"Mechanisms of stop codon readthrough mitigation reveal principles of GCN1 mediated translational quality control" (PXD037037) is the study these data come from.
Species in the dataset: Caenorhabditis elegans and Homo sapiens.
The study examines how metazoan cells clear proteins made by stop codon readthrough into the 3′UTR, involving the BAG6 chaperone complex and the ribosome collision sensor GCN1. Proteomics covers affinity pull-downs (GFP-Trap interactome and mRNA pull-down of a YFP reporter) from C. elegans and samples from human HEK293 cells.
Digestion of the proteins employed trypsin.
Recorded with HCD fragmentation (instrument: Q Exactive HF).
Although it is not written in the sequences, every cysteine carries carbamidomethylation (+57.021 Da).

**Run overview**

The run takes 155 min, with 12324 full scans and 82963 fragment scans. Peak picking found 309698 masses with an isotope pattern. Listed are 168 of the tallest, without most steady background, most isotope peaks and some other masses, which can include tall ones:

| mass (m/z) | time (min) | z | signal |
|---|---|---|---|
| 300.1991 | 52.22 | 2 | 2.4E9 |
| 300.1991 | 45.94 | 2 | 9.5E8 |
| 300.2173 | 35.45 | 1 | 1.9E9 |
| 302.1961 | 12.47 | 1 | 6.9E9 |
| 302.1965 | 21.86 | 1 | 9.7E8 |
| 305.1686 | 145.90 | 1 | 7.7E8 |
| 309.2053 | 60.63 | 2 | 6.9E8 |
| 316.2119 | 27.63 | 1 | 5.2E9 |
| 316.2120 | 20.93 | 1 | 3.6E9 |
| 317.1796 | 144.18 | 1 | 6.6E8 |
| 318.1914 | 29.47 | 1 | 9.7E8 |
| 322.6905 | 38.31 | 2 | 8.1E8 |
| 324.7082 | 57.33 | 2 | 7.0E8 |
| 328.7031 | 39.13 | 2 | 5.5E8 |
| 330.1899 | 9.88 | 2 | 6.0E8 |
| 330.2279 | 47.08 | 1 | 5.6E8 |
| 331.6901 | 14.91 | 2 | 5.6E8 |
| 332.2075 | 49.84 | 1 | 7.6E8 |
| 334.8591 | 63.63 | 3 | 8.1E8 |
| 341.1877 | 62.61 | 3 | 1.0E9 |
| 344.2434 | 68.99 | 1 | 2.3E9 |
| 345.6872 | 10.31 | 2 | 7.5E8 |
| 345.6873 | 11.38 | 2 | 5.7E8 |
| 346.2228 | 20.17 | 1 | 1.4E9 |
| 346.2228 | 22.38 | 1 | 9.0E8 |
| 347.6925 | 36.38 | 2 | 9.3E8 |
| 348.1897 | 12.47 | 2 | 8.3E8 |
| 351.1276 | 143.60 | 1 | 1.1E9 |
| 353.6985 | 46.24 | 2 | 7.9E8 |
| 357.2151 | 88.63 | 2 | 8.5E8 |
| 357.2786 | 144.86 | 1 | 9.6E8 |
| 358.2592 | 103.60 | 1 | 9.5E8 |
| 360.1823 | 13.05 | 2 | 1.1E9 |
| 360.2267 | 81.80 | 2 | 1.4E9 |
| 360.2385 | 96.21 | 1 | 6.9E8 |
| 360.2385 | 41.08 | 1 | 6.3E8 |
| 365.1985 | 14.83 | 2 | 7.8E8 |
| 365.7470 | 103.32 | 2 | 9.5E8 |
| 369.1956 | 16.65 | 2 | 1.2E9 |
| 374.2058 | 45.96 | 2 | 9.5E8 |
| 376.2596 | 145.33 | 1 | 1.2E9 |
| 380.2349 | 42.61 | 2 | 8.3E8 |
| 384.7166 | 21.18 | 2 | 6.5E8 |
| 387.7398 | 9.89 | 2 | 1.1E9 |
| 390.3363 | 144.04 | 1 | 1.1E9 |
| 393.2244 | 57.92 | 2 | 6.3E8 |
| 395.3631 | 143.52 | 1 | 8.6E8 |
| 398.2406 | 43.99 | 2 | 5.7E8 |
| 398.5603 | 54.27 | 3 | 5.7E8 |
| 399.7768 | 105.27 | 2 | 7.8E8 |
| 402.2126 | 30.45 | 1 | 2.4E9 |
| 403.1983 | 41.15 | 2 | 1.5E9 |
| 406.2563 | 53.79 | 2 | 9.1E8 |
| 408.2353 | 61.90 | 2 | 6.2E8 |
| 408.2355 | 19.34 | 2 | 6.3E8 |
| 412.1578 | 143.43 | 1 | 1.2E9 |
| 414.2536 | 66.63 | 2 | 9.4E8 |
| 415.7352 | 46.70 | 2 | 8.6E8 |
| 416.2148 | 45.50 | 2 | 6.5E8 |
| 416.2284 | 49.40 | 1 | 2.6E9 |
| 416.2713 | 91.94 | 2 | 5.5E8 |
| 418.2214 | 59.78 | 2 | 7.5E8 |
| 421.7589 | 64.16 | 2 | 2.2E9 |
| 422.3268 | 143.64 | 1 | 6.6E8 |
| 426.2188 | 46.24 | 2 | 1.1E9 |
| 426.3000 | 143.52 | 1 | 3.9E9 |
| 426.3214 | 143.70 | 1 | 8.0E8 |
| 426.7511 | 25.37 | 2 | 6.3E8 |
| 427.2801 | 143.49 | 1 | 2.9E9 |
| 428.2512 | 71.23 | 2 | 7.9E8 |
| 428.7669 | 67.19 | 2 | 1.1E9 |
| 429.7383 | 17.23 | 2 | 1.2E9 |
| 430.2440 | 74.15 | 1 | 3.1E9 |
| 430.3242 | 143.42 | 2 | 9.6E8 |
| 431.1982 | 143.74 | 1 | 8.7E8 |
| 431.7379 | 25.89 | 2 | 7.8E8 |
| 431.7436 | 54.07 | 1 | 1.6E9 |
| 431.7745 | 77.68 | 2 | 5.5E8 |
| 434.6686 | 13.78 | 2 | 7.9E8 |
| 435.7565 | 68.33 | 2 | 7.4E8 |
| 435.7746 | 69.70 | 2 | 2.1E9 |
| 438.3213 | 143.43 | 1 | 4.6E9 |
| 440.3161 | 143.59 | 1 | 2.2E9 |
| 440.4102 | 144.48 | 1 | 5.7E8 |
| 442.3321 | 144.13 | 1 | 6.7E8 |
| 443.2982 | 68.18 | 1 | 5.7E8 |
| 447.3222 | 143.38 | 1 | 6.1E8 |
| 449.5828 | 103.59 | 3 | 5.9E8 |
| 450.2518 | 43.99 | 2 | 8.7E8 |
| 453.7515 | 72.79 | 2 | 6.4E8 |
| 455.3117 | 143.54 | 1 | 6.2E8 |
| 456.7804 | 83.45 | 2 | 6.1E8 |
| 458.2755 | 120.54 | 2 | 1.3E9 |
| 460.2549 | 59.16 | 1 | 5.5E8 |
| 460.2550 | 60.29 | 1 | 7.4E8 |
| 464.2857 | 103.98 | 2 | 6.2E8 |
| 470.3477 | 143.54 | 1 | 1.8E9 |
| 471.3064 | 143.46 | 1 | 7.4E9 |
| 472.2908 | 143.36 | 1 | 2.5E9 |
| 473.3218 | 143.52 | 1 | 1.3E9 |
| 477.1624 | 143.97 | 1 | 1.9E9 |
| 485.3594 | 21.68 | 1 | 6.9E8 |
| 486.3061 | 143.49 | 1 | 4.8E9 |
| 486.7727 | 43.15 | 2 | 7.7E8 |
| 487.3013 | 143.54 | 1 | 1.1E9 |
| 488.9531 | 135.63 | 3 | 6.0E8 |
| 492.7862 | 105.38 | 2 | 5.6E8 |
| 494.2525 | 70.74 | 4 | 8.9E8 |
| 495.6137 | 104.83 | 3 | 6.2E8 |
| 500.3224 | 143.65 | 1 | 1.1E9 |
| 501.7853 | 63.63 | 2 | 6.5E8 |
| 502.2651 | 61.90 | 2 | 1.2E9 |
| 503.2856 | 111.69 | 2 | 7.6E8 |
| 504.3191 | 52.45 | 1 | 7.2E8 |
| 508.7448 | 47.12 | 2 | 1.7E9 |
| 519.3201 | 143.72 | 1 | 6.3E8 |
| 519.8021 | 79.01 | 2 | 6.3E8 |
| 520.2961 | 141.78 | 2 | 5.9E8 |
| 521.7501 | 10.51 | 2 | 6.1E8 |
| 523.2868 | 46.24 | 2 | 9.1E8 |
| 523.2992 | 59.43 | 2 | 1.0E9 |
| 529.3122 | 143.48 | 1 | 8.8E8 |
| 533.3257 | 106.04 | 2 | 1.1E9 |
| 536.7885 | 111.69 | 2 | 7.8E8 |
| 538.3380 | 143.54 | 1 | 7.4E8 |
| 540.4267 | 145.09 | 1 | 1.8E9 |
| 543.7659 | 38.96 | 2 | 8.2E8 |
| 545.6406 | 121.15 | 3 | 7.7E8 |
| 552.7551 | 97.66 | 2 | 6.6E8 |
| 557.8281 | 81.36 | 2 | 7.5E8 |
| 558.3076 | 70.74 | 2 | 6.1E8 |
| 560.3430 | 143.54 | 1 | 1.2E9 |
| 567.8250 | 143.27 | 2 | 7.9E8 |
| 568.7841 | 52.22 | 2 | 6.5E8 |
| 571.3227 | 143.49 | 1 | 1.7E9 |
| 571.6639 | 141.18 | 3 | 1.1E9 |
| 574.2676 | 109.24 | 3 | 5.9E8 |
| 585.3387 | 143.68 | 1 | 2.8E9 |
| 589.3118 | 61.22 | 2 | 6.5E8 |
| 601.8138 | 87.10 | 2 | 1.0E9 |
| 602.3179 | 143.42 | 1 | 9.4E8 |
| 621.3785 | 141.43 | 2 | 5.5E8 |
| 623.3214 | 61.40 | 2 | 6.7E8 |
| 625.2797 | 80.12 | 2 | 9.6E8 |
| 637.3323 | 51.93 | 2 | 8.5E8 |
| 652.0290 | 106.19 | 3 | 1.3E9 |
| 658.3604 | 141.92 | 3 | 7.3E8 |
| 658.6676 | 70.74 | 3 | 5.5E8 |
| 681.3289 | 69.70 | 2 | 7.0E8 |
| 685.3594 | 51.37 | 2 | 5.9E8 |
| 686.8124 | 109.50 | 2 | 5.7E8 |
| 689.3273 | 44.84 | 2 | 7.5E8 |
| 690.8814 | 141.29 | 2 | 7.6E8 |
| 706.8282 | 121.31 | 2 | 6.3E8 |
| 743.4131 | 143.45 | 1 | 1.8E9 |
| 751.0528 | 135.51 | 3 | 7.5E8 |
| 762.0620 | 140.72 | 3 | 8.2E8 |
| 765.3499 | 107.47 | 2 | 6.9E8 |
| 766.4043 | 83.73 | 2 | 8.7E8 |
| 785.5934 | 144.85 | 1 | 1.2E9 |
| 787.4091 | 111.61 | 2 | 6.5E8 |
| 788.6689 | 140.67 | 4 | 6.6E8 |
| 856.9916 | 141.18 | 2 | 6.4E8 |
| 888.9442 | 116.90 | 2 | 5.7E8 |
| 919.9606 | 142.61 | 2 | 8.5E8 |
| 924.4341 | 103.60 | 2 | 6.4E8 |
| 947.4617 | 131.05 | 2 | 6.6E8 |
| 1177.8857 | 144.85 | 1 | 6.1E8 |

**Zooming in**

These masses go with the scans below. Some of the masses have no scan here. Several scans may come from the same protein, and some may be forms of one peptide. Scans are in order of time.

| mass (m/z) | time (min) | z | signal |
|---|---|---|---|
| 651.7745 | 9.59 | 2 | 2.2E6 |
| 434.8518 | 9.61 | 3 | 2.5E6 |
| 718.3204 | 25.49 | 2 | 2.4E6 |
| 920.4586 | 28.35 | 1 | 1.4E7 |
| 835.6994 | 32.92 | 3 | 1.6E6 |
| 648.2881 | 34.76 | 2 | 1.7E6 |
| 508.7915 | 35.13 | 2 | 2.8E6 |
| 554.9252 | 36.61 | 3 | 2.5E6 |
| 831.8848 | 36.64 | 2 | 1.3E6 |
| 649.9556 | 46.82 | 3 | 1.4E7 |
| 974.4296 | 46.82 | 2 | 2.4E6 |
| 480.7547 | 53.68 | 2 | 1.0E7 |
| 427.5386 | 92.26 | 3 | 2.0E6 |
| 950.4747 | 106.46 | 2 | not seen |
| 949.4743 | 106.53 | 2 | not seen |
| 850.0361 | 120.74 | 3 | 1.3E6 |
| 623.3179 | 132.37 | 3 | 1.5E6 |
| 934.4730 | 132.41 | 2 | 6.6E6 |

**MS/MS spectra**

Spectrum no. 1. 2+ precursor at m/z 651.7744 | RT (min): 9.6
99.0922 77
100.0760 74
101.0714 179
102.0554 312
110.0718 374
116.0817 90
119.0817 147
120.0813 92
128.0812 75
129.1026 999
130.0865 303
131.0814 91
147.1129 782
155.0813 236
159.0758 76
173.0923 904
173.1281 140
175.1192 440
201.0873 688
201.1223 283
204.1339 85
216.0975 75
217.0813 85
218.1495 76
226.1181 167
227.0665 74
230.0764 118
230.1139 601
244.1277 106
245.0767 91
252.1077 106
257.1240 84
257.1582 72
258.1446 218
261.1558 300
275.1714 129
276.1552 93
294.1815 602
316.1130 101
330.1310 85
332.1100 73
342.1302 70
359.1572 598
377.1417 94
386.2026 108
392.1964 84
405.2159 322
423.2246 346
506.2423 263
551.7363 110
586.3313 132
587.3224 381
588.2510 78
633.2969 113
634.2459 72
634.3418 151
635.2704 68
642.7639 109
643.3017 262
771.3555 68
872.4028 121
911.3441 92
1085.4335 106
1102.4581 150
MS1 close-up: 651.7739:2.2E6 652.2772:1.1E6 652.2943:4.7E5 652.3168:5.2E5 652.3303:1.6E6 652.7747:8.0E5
Candidate sequences:
1. AEDDTQHNMNK	confident
From: Structural maintenance of chromosomes protein 1 (him-1, O01789)
Interpreted peaks: y(1)-H2O = 129.1026 | a(2) = 173.0923 | y(1) = 147.1129 | b(2) = 201.0873 | imm H = 110.0718 | imm E = 102.0554 | y(1)-NH3 = 130.0865 | y(2) = 261.1558 | y(4) = 506.2423 | y(5) = 643.3017 | imm Q = 101.0714 | y(9) = 1102.4581 | y(7) = 872.4028 | y(9)^2+ = 551.7363 | p-H2O^2+ = 642.7639 | y(2)-NH3 = 244.1277 | y(9)-NH3 = 1085.4335 | b(3) = 316.1130 | b(8) = 911.3441 | y(3) = 392.1964 | internal-DDT = 332.1100 | y(6) = 771.3555

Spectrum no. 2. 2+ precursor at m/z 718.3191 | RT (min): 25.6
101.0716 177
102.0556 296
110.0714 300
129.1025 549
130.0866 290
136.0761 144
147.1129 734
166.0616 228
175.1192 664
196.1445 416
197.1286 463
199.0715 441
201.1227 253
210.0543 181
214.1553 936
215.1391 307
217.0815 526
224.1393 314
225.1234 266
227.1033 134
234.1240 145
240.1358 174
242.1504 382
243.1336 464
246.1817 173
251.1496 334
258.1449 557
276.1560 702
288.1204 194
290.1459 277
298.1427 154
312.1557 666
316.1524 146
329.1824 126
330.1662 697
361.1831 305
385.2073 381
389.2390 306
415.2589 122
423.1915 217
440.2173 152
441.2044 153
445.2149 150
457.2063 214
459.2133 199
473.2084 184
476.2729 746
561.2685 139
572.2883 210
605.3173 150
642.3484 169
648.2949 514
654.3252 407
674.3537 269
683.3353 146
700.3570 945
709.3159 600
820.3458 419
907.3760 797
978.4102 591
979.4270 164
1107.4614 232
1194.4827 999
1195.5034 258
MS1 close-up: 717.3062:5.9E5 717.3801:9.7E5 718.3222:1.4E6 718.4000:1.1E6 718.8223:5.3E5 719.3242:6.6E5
Candidate sequences:
1. QLSEASGDSAEGER	confident
From: Structural maintenance of chromosomes protein 1 (him-1, O01789)
Interpreted peaks: y(12) = 1194.4827 | a(2) = 214.1553 | y(9) = 907.3760 | internal-LSE = 330.1662 | b(3)-NH3 = 312.1557 | y(1) = 175.1192 | p-H2O^2+ = 709.3159 | y(10) = 978.4102 | y(6) = 648.2949 | y(8) = 820.3458 | b(2) = 242.1504 | b(2)-H2O = 224.1393 | y(3) = 361.1831 | imm E = 102.0556 | b(2)-NH3 = 225.1234 | y(11) = 1107.4614 | internal-SEA = 288.1204 | a(1) = 101.0716 | b(4)-H2O = 440.2173 | y(5) = 561.2685 | b(3) = 329.1824

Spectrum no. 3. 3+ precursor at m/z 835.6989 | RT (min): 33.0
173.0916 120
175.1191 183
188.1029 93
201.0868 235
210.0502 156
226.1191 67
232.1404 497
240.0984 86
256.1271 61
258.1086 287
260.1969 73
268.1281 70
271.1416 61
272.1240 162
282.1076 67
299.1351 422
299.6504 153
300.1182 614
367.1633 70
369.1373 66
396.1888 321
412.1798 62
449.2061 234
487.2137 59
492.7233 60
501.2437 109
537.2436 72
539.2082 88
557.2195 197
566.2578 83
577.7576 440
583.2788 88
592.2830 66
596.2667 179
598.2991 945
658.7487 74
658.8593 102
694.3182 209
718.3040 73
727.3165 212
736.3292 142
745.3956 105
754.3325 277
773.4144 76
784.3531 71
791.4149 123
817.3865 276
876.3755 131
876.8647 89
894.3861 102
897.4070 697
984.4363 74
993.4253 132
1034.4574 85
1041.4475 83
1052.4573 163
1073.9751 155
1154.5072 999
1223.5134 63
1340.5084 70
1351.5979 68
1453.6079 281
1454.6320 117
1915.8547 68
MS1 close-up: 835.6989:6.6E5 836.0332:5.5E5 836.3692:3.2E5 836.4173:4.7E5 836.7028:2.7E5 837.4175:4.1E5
Candidate sequences:
1. SAP[Oxidation]SPP[Oxidation]GQP[Oxidation]GQP[Oxidation]GEP[Oxidation]GSP[Oxidation]GEPGPDGR	tentative
2. SAPSP[Oxidation]P[Oxidation]GQP[Oxidation]GQP[Oxidation]GEP[Oxidation]GSP[Oxidation]GEPGPDGR	doubtful
The fragments leave the site open.
From: Nematode cuticle collagen N-terminal domain-containing protein (col-179, O17642), if the peptide is right
Interpreted peaks for the leading candidate: y(12) = 1154.5072 | y(6) = 598.2991 | y(9) = 897.4070 | internal-P[Oxidation]GE = 300.1182 | y(2) = 232.1404 | y(12)^2+ = 577.7576 | internal-P[Oxidation]GQ = 299.1351 | internal-PP[Oxidation]GQ = 396.1888 | internal-P[Oxidation]GS = 258.1086 | y(15) = 1453.6079 | b(8) = 754.3325 | internal-P[Oxidation]S = 201.0868 | y(9)^2+ = 449.2061 | y(15)^2+ = 727.3165 | internal-P[Oxidation]GEP[Oxidation]GS = 557.2195 | y(1) = 175.1191 | internal-P[Oxidation]SPP[Oxidation]GQ = 596.2667 | b(11) = 1052.4573 | b(3) = 272.1240 | y(22)^2+ = 1073.9751 | y(6)^2+ = 299.6504 | b(8)-H2O = 736.3292 | y(18)^2+ = 876.3755 | internal-P[Oxidation]S-CO = 173.0916 | y(5) = 501.2437 | internal-P[Oxidation]GS-H2O = 240.0984 | b(11)-H2O = 1034.4574 | internal-PP[Oxidation]GQP[Oxidation]G = 566.2578 | y(11) = 1041.4475 | y(10) = 984.4363 | y(15)-H2O^2+ = 718.3040 | y(8) = 784.3531 | internal-PGPD = 367.1633 | internal-PP[Oxidation]G = 268.1281 | internal-P[Oxidation]GE-H2O = 282.1076 | internal-P[Oxidation]GQP[Oxidation] = 412.1798 | y(10)^2+ = 492.7233

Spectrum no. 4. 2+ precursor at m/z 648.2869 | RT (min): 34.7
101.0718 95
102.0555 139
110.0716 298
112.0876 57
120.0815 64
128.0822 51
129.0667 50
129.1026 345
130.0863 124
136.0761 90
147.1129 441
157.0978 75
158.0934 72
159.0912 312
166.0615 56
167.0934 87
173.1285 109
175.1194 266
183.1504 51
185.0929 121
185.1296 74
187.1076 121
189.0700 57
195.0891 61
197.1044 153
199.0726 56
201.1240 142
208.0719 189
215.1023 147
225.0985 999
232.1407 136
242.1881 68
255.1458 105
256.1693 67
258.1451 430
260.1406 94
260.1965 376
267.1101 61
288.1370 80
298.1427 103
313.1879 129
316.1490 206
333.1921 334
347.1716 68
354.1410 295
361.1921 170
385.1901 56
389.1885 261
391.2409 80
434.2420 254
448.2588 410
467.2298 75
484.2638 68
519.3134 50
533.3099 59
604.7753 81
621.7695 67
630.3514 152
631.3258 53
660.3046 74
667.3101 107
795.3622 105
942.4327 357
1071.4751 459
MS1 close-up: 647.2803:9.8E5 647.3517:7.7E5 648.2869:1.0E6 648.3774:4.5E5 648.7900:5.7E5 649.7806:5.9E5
Candidate sequences:
1. SHEFQAEYER	confident
From: Structural maintenance of chromosomes protein 1 (him-1, O01789)
Interpreted peaks: b(2) = 225.0985 | y(8) = 1071.4751 | y(7) = 942.4327 | imm H = 110.0716 | b(3) = 354.1410 | y(1) = 175.1194 | a(2) = 197.1044 | imm E = 102.0555 | y(5) = 667.3101 | y(6) = 795.3622 | imm Q = 101.0718 | imm Y = 136.0761 | y(9)^2+ = 604.7753 | y(3) = 467.2298 | y(1)-NH3 = 158.0934 | internal-FQA = 347.1716 | imm F = 120.0815 | imm R-NH3 = 112.0876

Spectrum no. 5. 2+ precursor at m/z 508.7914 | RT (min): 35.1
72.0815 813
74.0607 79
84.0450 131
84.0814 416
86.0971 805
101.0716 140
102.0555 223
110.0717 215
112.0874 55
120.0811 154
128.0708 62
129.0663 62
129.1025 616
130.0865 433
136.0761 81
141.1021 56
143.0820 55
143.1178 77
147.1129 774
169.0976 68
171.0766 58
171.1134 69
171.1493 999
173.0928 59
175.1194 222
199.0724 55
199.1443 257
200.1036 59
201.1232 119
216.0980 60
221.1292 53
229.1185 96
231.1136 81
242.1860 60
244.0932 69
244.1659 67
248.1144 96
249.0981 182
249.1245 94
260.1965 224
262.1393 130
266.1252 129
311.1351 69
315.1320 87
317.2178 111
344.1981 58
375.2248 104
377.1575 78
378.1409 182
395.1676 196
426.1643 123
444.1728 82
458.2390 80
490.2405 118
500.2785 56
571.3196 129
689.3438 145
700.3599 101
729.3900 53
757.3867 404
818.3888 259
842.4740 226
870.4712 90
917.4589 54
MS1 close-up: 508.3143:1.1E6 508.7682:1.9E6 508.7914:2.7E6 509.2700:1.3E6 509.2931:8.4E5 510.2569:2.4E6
Candidate sequences:
1. RTEALEGLK	confident
From: Structural maintenance of chromosomes protein 1 (him-1, O01789)
Interpreted peaks: imm L/I = 86.0971 | y(1) = 147.1129 | y(1)-H2O = 129.1025 | y(1)-NH3 = 130.0865 | imm K-NH3 = 84.0814 | b(7) = 757.3867 | y(8)-H2O = 842.4740 | y(2) = 260.1965 | imm E = 102.0555 | imm E-H2O = 84.0450 | b(5) = 571.3196 | y(3) = 317.2178 | b(6) = 700.3599 | b(8) = 870.4712 | b(4) = 458.2390 | imm T = 74.0607 | y(2)-H2O = 242.1860 | p-NH3^2+ = 500.2785 | imm R-NH3 = 112.0874 | a(7) = 729.3900
Probable co-eluting peptide: VVEAQDIDK/2 at m/z 508.77, with b(2) = 199.1443 | y(2) = 262.1393 | y(3) = 375.2248 | y(6) = 689.3438 | y(7) = 818.3888 | y(8) = 917.4589

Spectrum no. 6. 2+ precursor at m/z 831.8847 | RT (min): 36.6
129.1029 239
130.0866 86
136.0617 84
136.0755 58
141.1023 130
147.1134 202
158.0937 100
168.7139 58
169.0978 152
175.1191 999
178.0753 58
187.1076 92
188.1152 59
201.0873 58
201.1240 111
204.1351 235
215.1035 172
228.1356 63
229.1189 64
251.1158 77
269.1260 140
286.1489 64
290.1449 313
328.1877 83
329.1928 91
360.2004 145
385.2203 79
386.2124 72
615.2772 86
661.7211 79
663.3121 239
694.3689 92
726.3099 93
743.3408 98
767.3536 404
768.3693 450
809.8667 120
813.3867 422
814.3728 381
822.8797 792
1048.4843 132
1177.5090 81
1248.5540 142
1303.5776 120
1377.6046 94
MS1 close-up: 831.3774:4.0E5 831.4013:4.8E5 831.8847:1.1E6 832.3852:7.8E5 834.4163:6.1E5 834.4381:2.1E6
Candidate sequences:
1. EREAESTEELENAR	fairly confident
From: Structural maintenance of chromosomes protein 1 (him-1, O01789)
Interpreted peaks: y(1) = 175.1191 | p-H2O^2+ = 822.8797 | y(13)^2+ = 767.3536 | y(3) = 360.2004 | y(11) = 1248.5540 | b(2)-NH3 = 269.1260 | y(9) = 1048.4843 | b(11) = 1303.5776 | y(1)-NH3 = 158.0937 | y(12) = 1377.6046 | b(5) = 615.2772 | y(10) = 1177.5090 | b(2) = 286.1489 | internal-EA = 201.0873

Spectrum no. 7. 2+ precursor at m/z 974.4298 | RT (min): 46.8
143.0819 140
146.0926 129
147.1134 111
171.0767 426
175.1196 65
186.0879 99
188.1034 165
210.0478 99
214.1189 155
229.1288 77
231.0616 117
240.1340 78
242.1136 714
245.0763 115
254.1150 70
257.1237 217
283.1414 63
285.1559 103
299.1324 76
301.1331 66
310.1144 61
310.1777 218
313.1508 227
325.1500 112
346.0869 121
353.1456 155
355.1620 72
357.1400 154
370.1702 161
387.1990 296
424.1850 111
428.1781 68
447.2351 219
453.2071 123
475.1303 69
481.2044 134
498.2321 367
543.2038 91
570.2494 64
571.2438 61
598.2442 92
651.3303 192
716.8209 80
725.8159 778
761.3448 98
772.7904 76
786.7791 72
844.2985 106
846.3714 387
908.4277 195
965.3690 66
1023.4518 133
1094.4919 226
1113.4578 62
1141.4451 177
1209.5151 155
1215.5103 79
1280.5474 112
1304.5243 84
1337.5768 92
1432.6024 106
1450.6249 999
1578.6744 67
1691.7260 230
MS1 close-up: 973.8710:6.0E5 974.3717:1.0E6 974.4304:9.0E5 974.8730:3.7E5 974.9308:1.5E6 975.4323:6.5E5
Candidate sequences:
1. AGQP[Oxidation]GAP[Oxidation]GADADEQGFHYK	fairly confident
From: Nematode cuticle collagen N-terminal domain-containing protein (col-179, O17642)
Interpreted peaks: y(13) = 1450.6249 | y(13)^2+ = 725.8159 | internal-QP[Oxidation] = 242.1136 | internal-P[Oxidation]G = 171.0767 | y(16)^2+ = 846.3714 | b(6) = 498.2321 | y(16) = 1691.7260 | internal-AP[Oxidation]GA = 313.1508 | y(9) = 1094.4919 | y(3) = 447.2351 | y(2) = 310.1777 | b(3) = 257.1237 | y(7) = 908.4277 | y(5) = 651.3303 | b(4) = 370.1702 | y(10) = 1209.5151 | internal-QP[Oxidation]-CO = 214.1189 | b(4)-NH3 = 353.1456 | internal-P[Oxidation]GAD = 357.1400 | internal-P[Oxidation]G-CO = 143.0819 | b(6)-NH3 = 481.2044 | y(8) = 1023.4518 | internal-DE = 245.0763 | y(11) = 1280.5474 | y(1) = 147.1134 | y(13)-H2O = 1432.6024 | internal-GQ = 186.0879 | y(14)^2+ = 761.3448 | y(12) = 1337.5768 | internal-P[Oxidation]GADAD = 543.2038 | y(13)-H2O^2+ = 716.8209 | a(3) = 229.1288 | internal-P[Oxidation]GAP[Oxidation] = 355.1620 | internal-P[Oxidation]GADA = 428.1781 | y(15) = 1578.6744

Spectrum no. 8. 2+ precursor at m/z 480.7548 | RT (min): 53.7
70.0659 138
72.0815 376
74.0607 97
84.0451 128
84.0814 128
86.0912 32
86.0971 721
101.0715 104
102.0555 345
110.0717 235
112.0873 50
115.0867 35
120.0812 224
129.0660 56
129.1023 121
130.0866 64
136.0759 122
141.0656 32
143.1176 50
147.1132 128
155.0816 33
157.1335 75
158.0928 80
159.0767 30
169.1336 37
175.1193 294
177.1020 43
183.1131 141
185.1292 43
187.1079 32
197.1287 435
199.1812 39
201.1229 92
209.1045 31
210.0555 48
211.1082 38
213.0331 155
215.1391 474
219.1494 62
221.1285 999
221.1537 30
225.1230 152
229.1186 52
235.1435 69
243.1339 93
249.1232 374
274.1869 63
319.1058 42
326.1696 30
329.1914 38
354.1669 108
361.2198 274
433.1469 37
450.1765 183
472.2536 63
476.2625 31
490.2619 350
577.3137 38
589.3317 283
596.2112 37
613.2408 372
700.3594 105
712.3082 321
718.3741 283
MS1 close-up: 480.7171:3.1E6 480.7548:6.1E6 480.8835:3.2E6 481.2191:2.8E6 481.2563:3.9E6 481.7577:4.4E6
Candidate sequences:
1. ELEVESVR	confident
From: Structural maintenance of chromosomes protein 1 (him-1, O01789)
Interpreted peaks: imm L/I = 86.0971 | a(2) = 215.1391 | imm V = 72.0815 | y(4) = 490.2619 | a(1) = 102.0555 | y(1) = 175.1193 | y(5) = 589.3317 | y(6) = 718.3741 | y(3) = 361.2198 | b(2)-H2O = 225.1230 | imm E-H2O = 84.0451 | b(3)-H2O = 354.1669 | y(6)-H2O = 700.3594 | b(2) = 243.1339 | internal-EV-CO = 201.1229 | y(1)-NH3 = 158.0928 | y(4)-H2O = 472.2536 | y(2) = 274.1869 | internal-EV = 229.1186 | imm R-NH3 = 112.0873 | internal-EV-H2O = 211.1082 | internal-SV = 187.1079

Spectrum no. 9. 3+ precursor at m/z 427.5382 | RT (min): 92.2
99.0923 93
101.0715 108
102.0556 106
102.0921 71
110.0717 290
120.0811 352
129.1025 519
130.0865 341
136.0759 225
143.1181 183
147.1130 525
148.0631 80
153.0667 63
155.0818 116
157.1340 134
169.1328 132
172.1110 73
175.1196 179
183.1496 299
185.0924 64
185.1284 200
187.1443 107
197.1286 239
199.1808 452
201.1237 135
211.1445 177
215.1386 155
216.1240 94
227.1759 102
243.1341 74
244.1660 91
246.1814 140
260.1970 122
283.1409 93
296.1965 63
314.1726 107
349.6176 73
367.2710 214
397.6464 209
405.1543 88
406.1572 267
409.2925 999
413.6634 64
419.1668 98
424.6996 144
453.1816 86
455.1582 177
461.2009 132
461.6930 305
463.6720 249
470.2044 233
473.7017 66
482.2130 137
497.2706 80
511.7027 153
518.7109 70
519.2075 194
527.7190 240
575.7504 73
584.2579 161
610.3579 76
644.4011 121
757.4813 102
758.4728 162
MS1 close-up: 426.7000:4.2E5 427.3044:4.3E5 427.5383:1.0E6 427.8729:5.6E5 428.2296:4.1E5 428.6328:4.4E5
Candidate sequences: not identified

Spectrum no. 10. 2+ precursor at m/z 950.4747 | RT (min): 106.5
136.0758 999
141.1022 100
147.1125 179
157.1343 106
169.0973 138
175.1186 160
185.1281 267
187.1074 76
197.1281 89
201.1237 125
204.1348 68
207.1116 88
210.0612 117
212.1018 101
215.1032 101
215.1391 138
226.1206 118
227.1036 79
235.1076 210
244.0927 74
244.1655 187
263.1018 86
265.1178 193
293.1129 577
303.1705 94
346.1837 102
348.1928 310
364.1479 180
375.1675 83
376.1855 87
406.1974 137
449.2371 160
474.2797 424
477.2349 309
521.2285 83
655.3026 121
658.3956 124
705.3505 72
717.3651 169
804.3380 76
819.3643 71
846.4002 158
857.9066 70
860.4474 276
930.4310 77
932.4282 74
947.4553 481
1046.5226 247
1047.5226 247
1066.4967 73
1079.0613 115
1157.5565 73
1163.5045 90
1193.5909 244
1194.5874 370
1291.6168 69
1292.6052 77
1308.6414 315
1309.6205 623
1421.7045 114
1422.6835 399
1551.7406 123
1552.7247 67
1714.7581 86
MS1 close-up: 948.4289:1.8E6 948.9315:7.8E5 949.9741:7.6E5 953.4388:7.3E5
Candidate sequences:
1. LAYEIDFVTEQDGNRK at M+2	confident
From: Structural maintenance of chromosomes protein 1 (him-1, O01789)
Interpreted peaks: imm Y = 136.0758 | b(11) = 1309.6205 | internal-YE = 293.1129 | y(8) = 947.4553 | y(4) = 474.2797 | y(10) iso1 = 1194.5874 | b(3) = 348.1928 | b(4) = 477.2349 | b(2) = 185.1281 | y(9) = 1046.5226 | y(9) iso1 = 1047.5226 | y(10) = 1193.5909 | internal-AY = 235.1076 | internal-YE-CO = 265.1178 | internal-AYE = 364.1479 | y(1) = 147.1125 | y(6) = 717.3651 | a(4) = 449.2371 | y(7) = 846.4002 | internal-YEI = 406.1974 | internal-VT = 201.1237 | y(12) = 1421.7045 | a(2) = 157.1343 | internal-AY-CO = 207.1116 | internal-IDF = 376.1855 | internal-DF = 263.1018 | internal-YEID = 521.2285 | y(8)-NH3 = 930.4310 | b(11)-NH3 = 1292.6052 | internal-QD = 244.0927 | b(6) = 705.3505 | b(11)-H2O = 1291.6168

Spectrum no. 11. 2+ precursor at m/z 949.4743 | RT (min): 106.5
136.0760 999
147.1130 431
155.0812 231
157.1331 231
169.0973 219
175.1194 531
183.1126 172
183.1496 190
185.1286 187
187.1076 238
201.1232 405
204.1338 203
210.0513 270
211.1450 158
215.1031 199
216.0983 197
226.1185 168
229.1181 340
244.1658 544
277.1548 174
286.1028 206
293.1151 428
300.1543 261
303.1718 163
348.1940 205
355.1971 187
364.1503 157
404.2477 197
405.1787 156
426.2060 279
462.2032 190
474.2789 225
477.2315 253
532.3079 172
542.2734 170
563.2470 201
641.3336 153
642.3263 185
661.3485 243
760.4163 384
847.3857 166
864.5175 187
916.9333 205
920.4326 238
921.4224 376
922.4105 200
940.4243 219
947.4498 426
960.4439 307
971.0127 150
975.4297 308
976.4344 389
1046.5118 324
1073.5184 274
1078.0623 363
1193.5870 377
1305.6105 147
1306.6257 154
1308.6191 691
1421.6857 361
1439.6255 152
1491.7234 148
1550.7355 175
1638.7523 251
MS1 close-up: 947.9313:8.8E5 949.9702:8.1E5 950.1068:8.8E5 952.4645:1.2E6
Candidate sequences:
1. LAYEIDFVTEQDGNRK	confident
From: Structural maintenance of chromosomes protein 1 (him-1, O01789)
Interpreted peaks: imm Y = 136.0760 | y(11) = 1308.6191 | y(1) = 147.1130 | y(8) = 947.4498 | y(10) = 1193.5870 | y(12) = 1421.6857 | y(9) = 1046.5118 | b(4) = 477.2315 | a(2) = 157.1331 | y(4) = 474.2789 | b(3) = 348.1940 | b(2) = 185.1286 | y(13) = 1550.7355 | internal-AYE = 364.1503

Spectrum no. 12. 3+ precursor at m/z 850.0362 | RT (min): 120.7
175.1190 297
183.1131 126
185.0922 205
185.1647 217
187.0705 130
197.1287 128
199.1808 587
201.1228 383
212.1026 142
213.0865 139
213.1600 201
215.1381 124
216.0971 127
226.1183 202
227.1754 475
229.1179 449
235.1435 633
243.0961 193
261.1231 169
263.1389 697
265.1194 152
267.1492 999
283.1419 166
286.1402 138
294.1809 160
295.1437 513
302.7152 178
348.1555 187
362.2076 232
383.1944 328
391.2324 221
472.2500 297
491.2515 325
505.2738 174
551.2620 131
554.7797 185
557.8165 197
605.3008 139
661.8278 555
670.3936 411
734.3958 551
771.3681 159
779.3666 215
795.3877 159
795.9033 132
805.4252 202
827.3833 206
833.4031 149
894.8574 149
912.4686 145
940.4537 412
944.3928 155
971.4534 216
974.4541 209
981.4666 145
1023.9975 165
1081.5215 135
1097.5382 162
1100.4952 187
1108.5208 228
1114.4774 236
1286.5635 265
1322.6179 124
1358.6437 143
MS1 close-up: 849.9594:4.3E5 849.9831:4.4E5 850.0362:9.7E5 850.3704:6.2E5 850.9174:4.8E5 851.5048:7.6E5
Candidate sequences:
1. FFYTTVEDEEGEEAEHENPFK at M+1	confident
From: C2H2-type domain-containing protein (attf-3, G4S460)
Interpreted peaks: a(2) = 267.1492 | b(2) = 295.1437 | y(11) = 1286.5635 | b(9)-H2O = 1114.4774 | y(3) = 391.2324 | y(8) = 971.4534 | y(9) = 1100.4952 | y(4) = 505.2738 | y(2) = 294.1809 | y(6) = 771.3681 | y(16)^2+ = 944.3928 | y(15)^2+ = 894.8574

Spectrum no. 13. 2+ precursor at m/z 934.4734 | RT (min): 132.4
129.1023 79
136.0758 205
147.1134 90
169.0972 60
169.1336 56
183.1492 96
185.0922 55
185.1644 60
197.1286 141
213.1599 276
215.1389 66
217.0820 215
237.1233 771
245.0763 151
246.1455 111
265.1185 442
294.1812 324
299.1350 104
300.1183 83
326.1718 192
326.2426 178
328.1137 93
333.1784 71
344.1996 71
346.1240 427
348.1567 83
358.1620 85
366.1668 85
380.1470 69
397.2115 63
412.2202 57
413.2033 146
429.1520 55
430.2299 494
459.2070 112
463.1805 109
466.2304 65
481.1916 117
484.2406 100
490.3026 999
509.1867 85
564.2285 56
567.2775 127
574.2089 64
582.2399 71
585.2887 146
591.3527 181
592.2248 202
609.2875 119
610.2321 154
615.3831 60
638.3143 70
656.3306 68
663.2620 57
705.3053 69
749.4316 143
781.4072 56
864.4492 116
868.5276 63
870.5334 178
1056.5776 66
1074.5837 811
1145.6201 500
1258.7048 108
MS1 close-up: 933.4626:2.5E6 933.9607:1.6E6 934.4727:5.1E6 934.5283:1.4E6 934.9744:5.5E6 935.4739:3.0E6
Candidate sequences:
1. TYTDEIAPIDSATPVFK	confident
From: NADH dehydrogenase [ubiquinone] iron-sulfur protein 3, mitochondrial (nuo-2, Q86NC2)
Interpreted peaks: y(4) = 490.3026 | y(10) = 1074.5837 | a(2) = 237.1233 | y(11) = 1145.6201 | b(2) = 265.1185 | internal-TDE = 346.1240 | y(2) = 294.1812 | internal-TD = 217.0820 | imm Y = 136.0758 | b(5)-H2O = 592.2248 | internal-PID = 326.1718 | y(5) = 591.3527 | b(5) = 610.2321 | internal-DE = 245.0763 | internal-PIDS = 413.2033 | internal-PIDSAT = 585.2887 | internal-PV = 197.1286 | b(4) = 481.1916 | y(8) = 864.4492 | internal-TDEI = 459.2070 | b(4)-H2O = 463.1805 | y(12) = 1258.7048 | internal-PIDSA = 484.2406 | internal-TDE-H2O = 328.1137 | y(1) = 147.1134 | b(3) = 366.1668 | internal-DEI = 358.1620 | internal-YTDE = 509.1867 | b(3)-H2O = 348.1567 | y(1)-H2O = 129.1023 | internal-PVF = 344.1996 | a(5) = 582.2399 | b(6)-H2O = 705.3053 | internal-YTD = 380.1470 | y(10)-H2O = 1056.5776 | internal-APID = 397.2115 | internal-AP = 169.0972 | internal-PV-CO = 169.1336

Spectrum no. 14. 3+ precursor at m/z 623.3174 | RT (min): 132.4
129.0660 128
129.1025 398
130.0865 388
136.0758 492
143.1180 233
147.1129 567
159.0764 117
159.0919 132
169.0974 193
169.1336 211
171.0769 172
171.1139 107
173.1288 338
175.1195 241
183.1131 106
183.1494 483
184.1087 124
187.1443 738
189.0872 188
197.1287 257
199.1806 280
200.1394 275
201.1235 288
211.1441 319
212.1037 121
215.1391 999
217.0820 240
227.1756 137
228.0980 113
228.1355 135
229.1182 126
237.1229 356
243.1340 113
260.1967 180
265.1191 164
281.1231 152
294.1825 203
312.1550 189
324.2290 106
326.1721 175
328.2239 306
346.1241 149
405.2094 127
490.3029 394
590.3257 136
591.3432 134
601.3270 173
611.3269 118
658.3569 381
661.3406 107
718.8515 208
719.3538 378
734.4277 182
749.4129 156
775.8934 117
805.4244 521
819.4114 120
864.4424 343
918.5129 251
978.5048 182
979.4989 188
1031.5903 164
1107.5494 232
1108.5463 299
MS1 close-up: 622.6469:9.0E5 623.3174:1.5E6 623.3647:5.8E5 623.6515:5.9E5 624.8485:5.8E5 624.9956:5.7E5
Same neutral mass as scan 13, at another charge and at about the same time. Shared peaks include scan 13's b(2), y(1), y(2), y(4), y(5) and y(8).
Candidate sequences:
1. TYTDEIAPIDSATPVFK	confident
From: NADH dehydrogenase [ubiquinone] iron-sulfur protein 3, mitochondrial (nuo-2, Q86NC2)
Interpreted peaks: y(1) = 147.1129 | imm Y = 136.0758 | y(1)-H2O = 129.1025 | y(4) = 490.3029 | y(1)-NH3 = 130.0865 | a(2) = 237.1229 | y(8) = 864.4424 | y(3)^2+ = 197.1287 | y(2) = 294.1825 | internal-PID = 326.1721 | b(2) = 265.1191 | y(7) = 749.4129 | internal-TDE = 346.1241 | y(5) = 591.3432
Probable co-eluting peptide: TLLLFGPVNSGK/2 at m/z 623.37, with b(2) = 215.1391 | b(3) = 328.2239 | y(4) = 405.2094 | y(6) = 601.3270 | y(7) = 658.3569 | y(8) = 805.4244 | y(10) = 1031.5903

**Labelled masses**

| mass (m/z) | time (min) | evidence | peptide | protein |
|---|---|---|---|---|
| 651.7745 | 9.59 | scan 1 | AEDDTQHNMNK | him-1 |
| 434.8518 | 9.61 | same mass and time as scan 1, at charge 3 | AEDDTQHNMNK | him-1 |
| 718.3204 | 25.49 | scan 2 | QLSEASGDSAEGER | him-1 |
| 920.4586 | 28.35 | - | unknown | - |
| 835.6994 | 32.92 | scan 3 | SAP[Oxidation]SPP[Oxidation]GQP[Oxidation]GQP[Oxidation]GEP[Oxidation]GSP[Oxidation]GEPGPDGR (uncertain) | col-179, if the peptide is right |
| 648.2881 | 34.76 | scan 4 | SHEFQAEYER | him-1 |
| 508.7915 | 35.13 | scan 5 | RTEALEGLK | him-1 |
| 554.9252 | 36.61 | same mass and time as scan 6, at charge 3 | EREAESTEELENAR | him-1 |
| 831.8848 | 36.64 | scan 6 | EREAESTEELENAR | him-1 |
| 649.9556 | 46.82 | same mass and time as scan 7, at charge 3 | AGQP[Oxidation]GAP[Oxidation]GADADEQGFHYK | col-179 |
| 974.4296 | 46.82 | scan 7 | AGQP[Oxidation]GAP[Oxidation]GADADEQGFHYK | col-179 |
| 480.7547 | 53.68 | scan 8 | ELEVESVR | him-1 |
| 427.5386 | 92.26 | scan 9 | unknown | - |
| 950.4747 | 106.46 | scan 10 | LAYEIDFVTEQDGNRK at M+2 | him-1 |
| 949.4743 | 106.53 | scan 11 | LAYEIDFVTEQDGNRK | him-1 |
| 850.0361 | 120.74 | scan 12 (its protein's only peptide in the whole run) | FFYTTVEDEEGEEAEHENPFK at M+1 | attf-3 (rests on one peptide) |
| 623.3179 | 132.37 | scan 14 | TYTDEIAPIDSATPVFK | nuo-2 |
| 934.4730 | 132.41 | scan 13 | TYTDEIAPIDSATPVFK | nuo-2 |

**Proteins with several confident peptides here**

- Scans 1, 2, 4, 5, 6, 8, 10 and 11: 7 peptides of Structural maintenance of chromosomes protein 1 (him-1, O01789). These scans cover residues 173-182, 190-200, 493-506, 510-518, 711-718, 833-848 and 1056-1069 of its 1262 residues.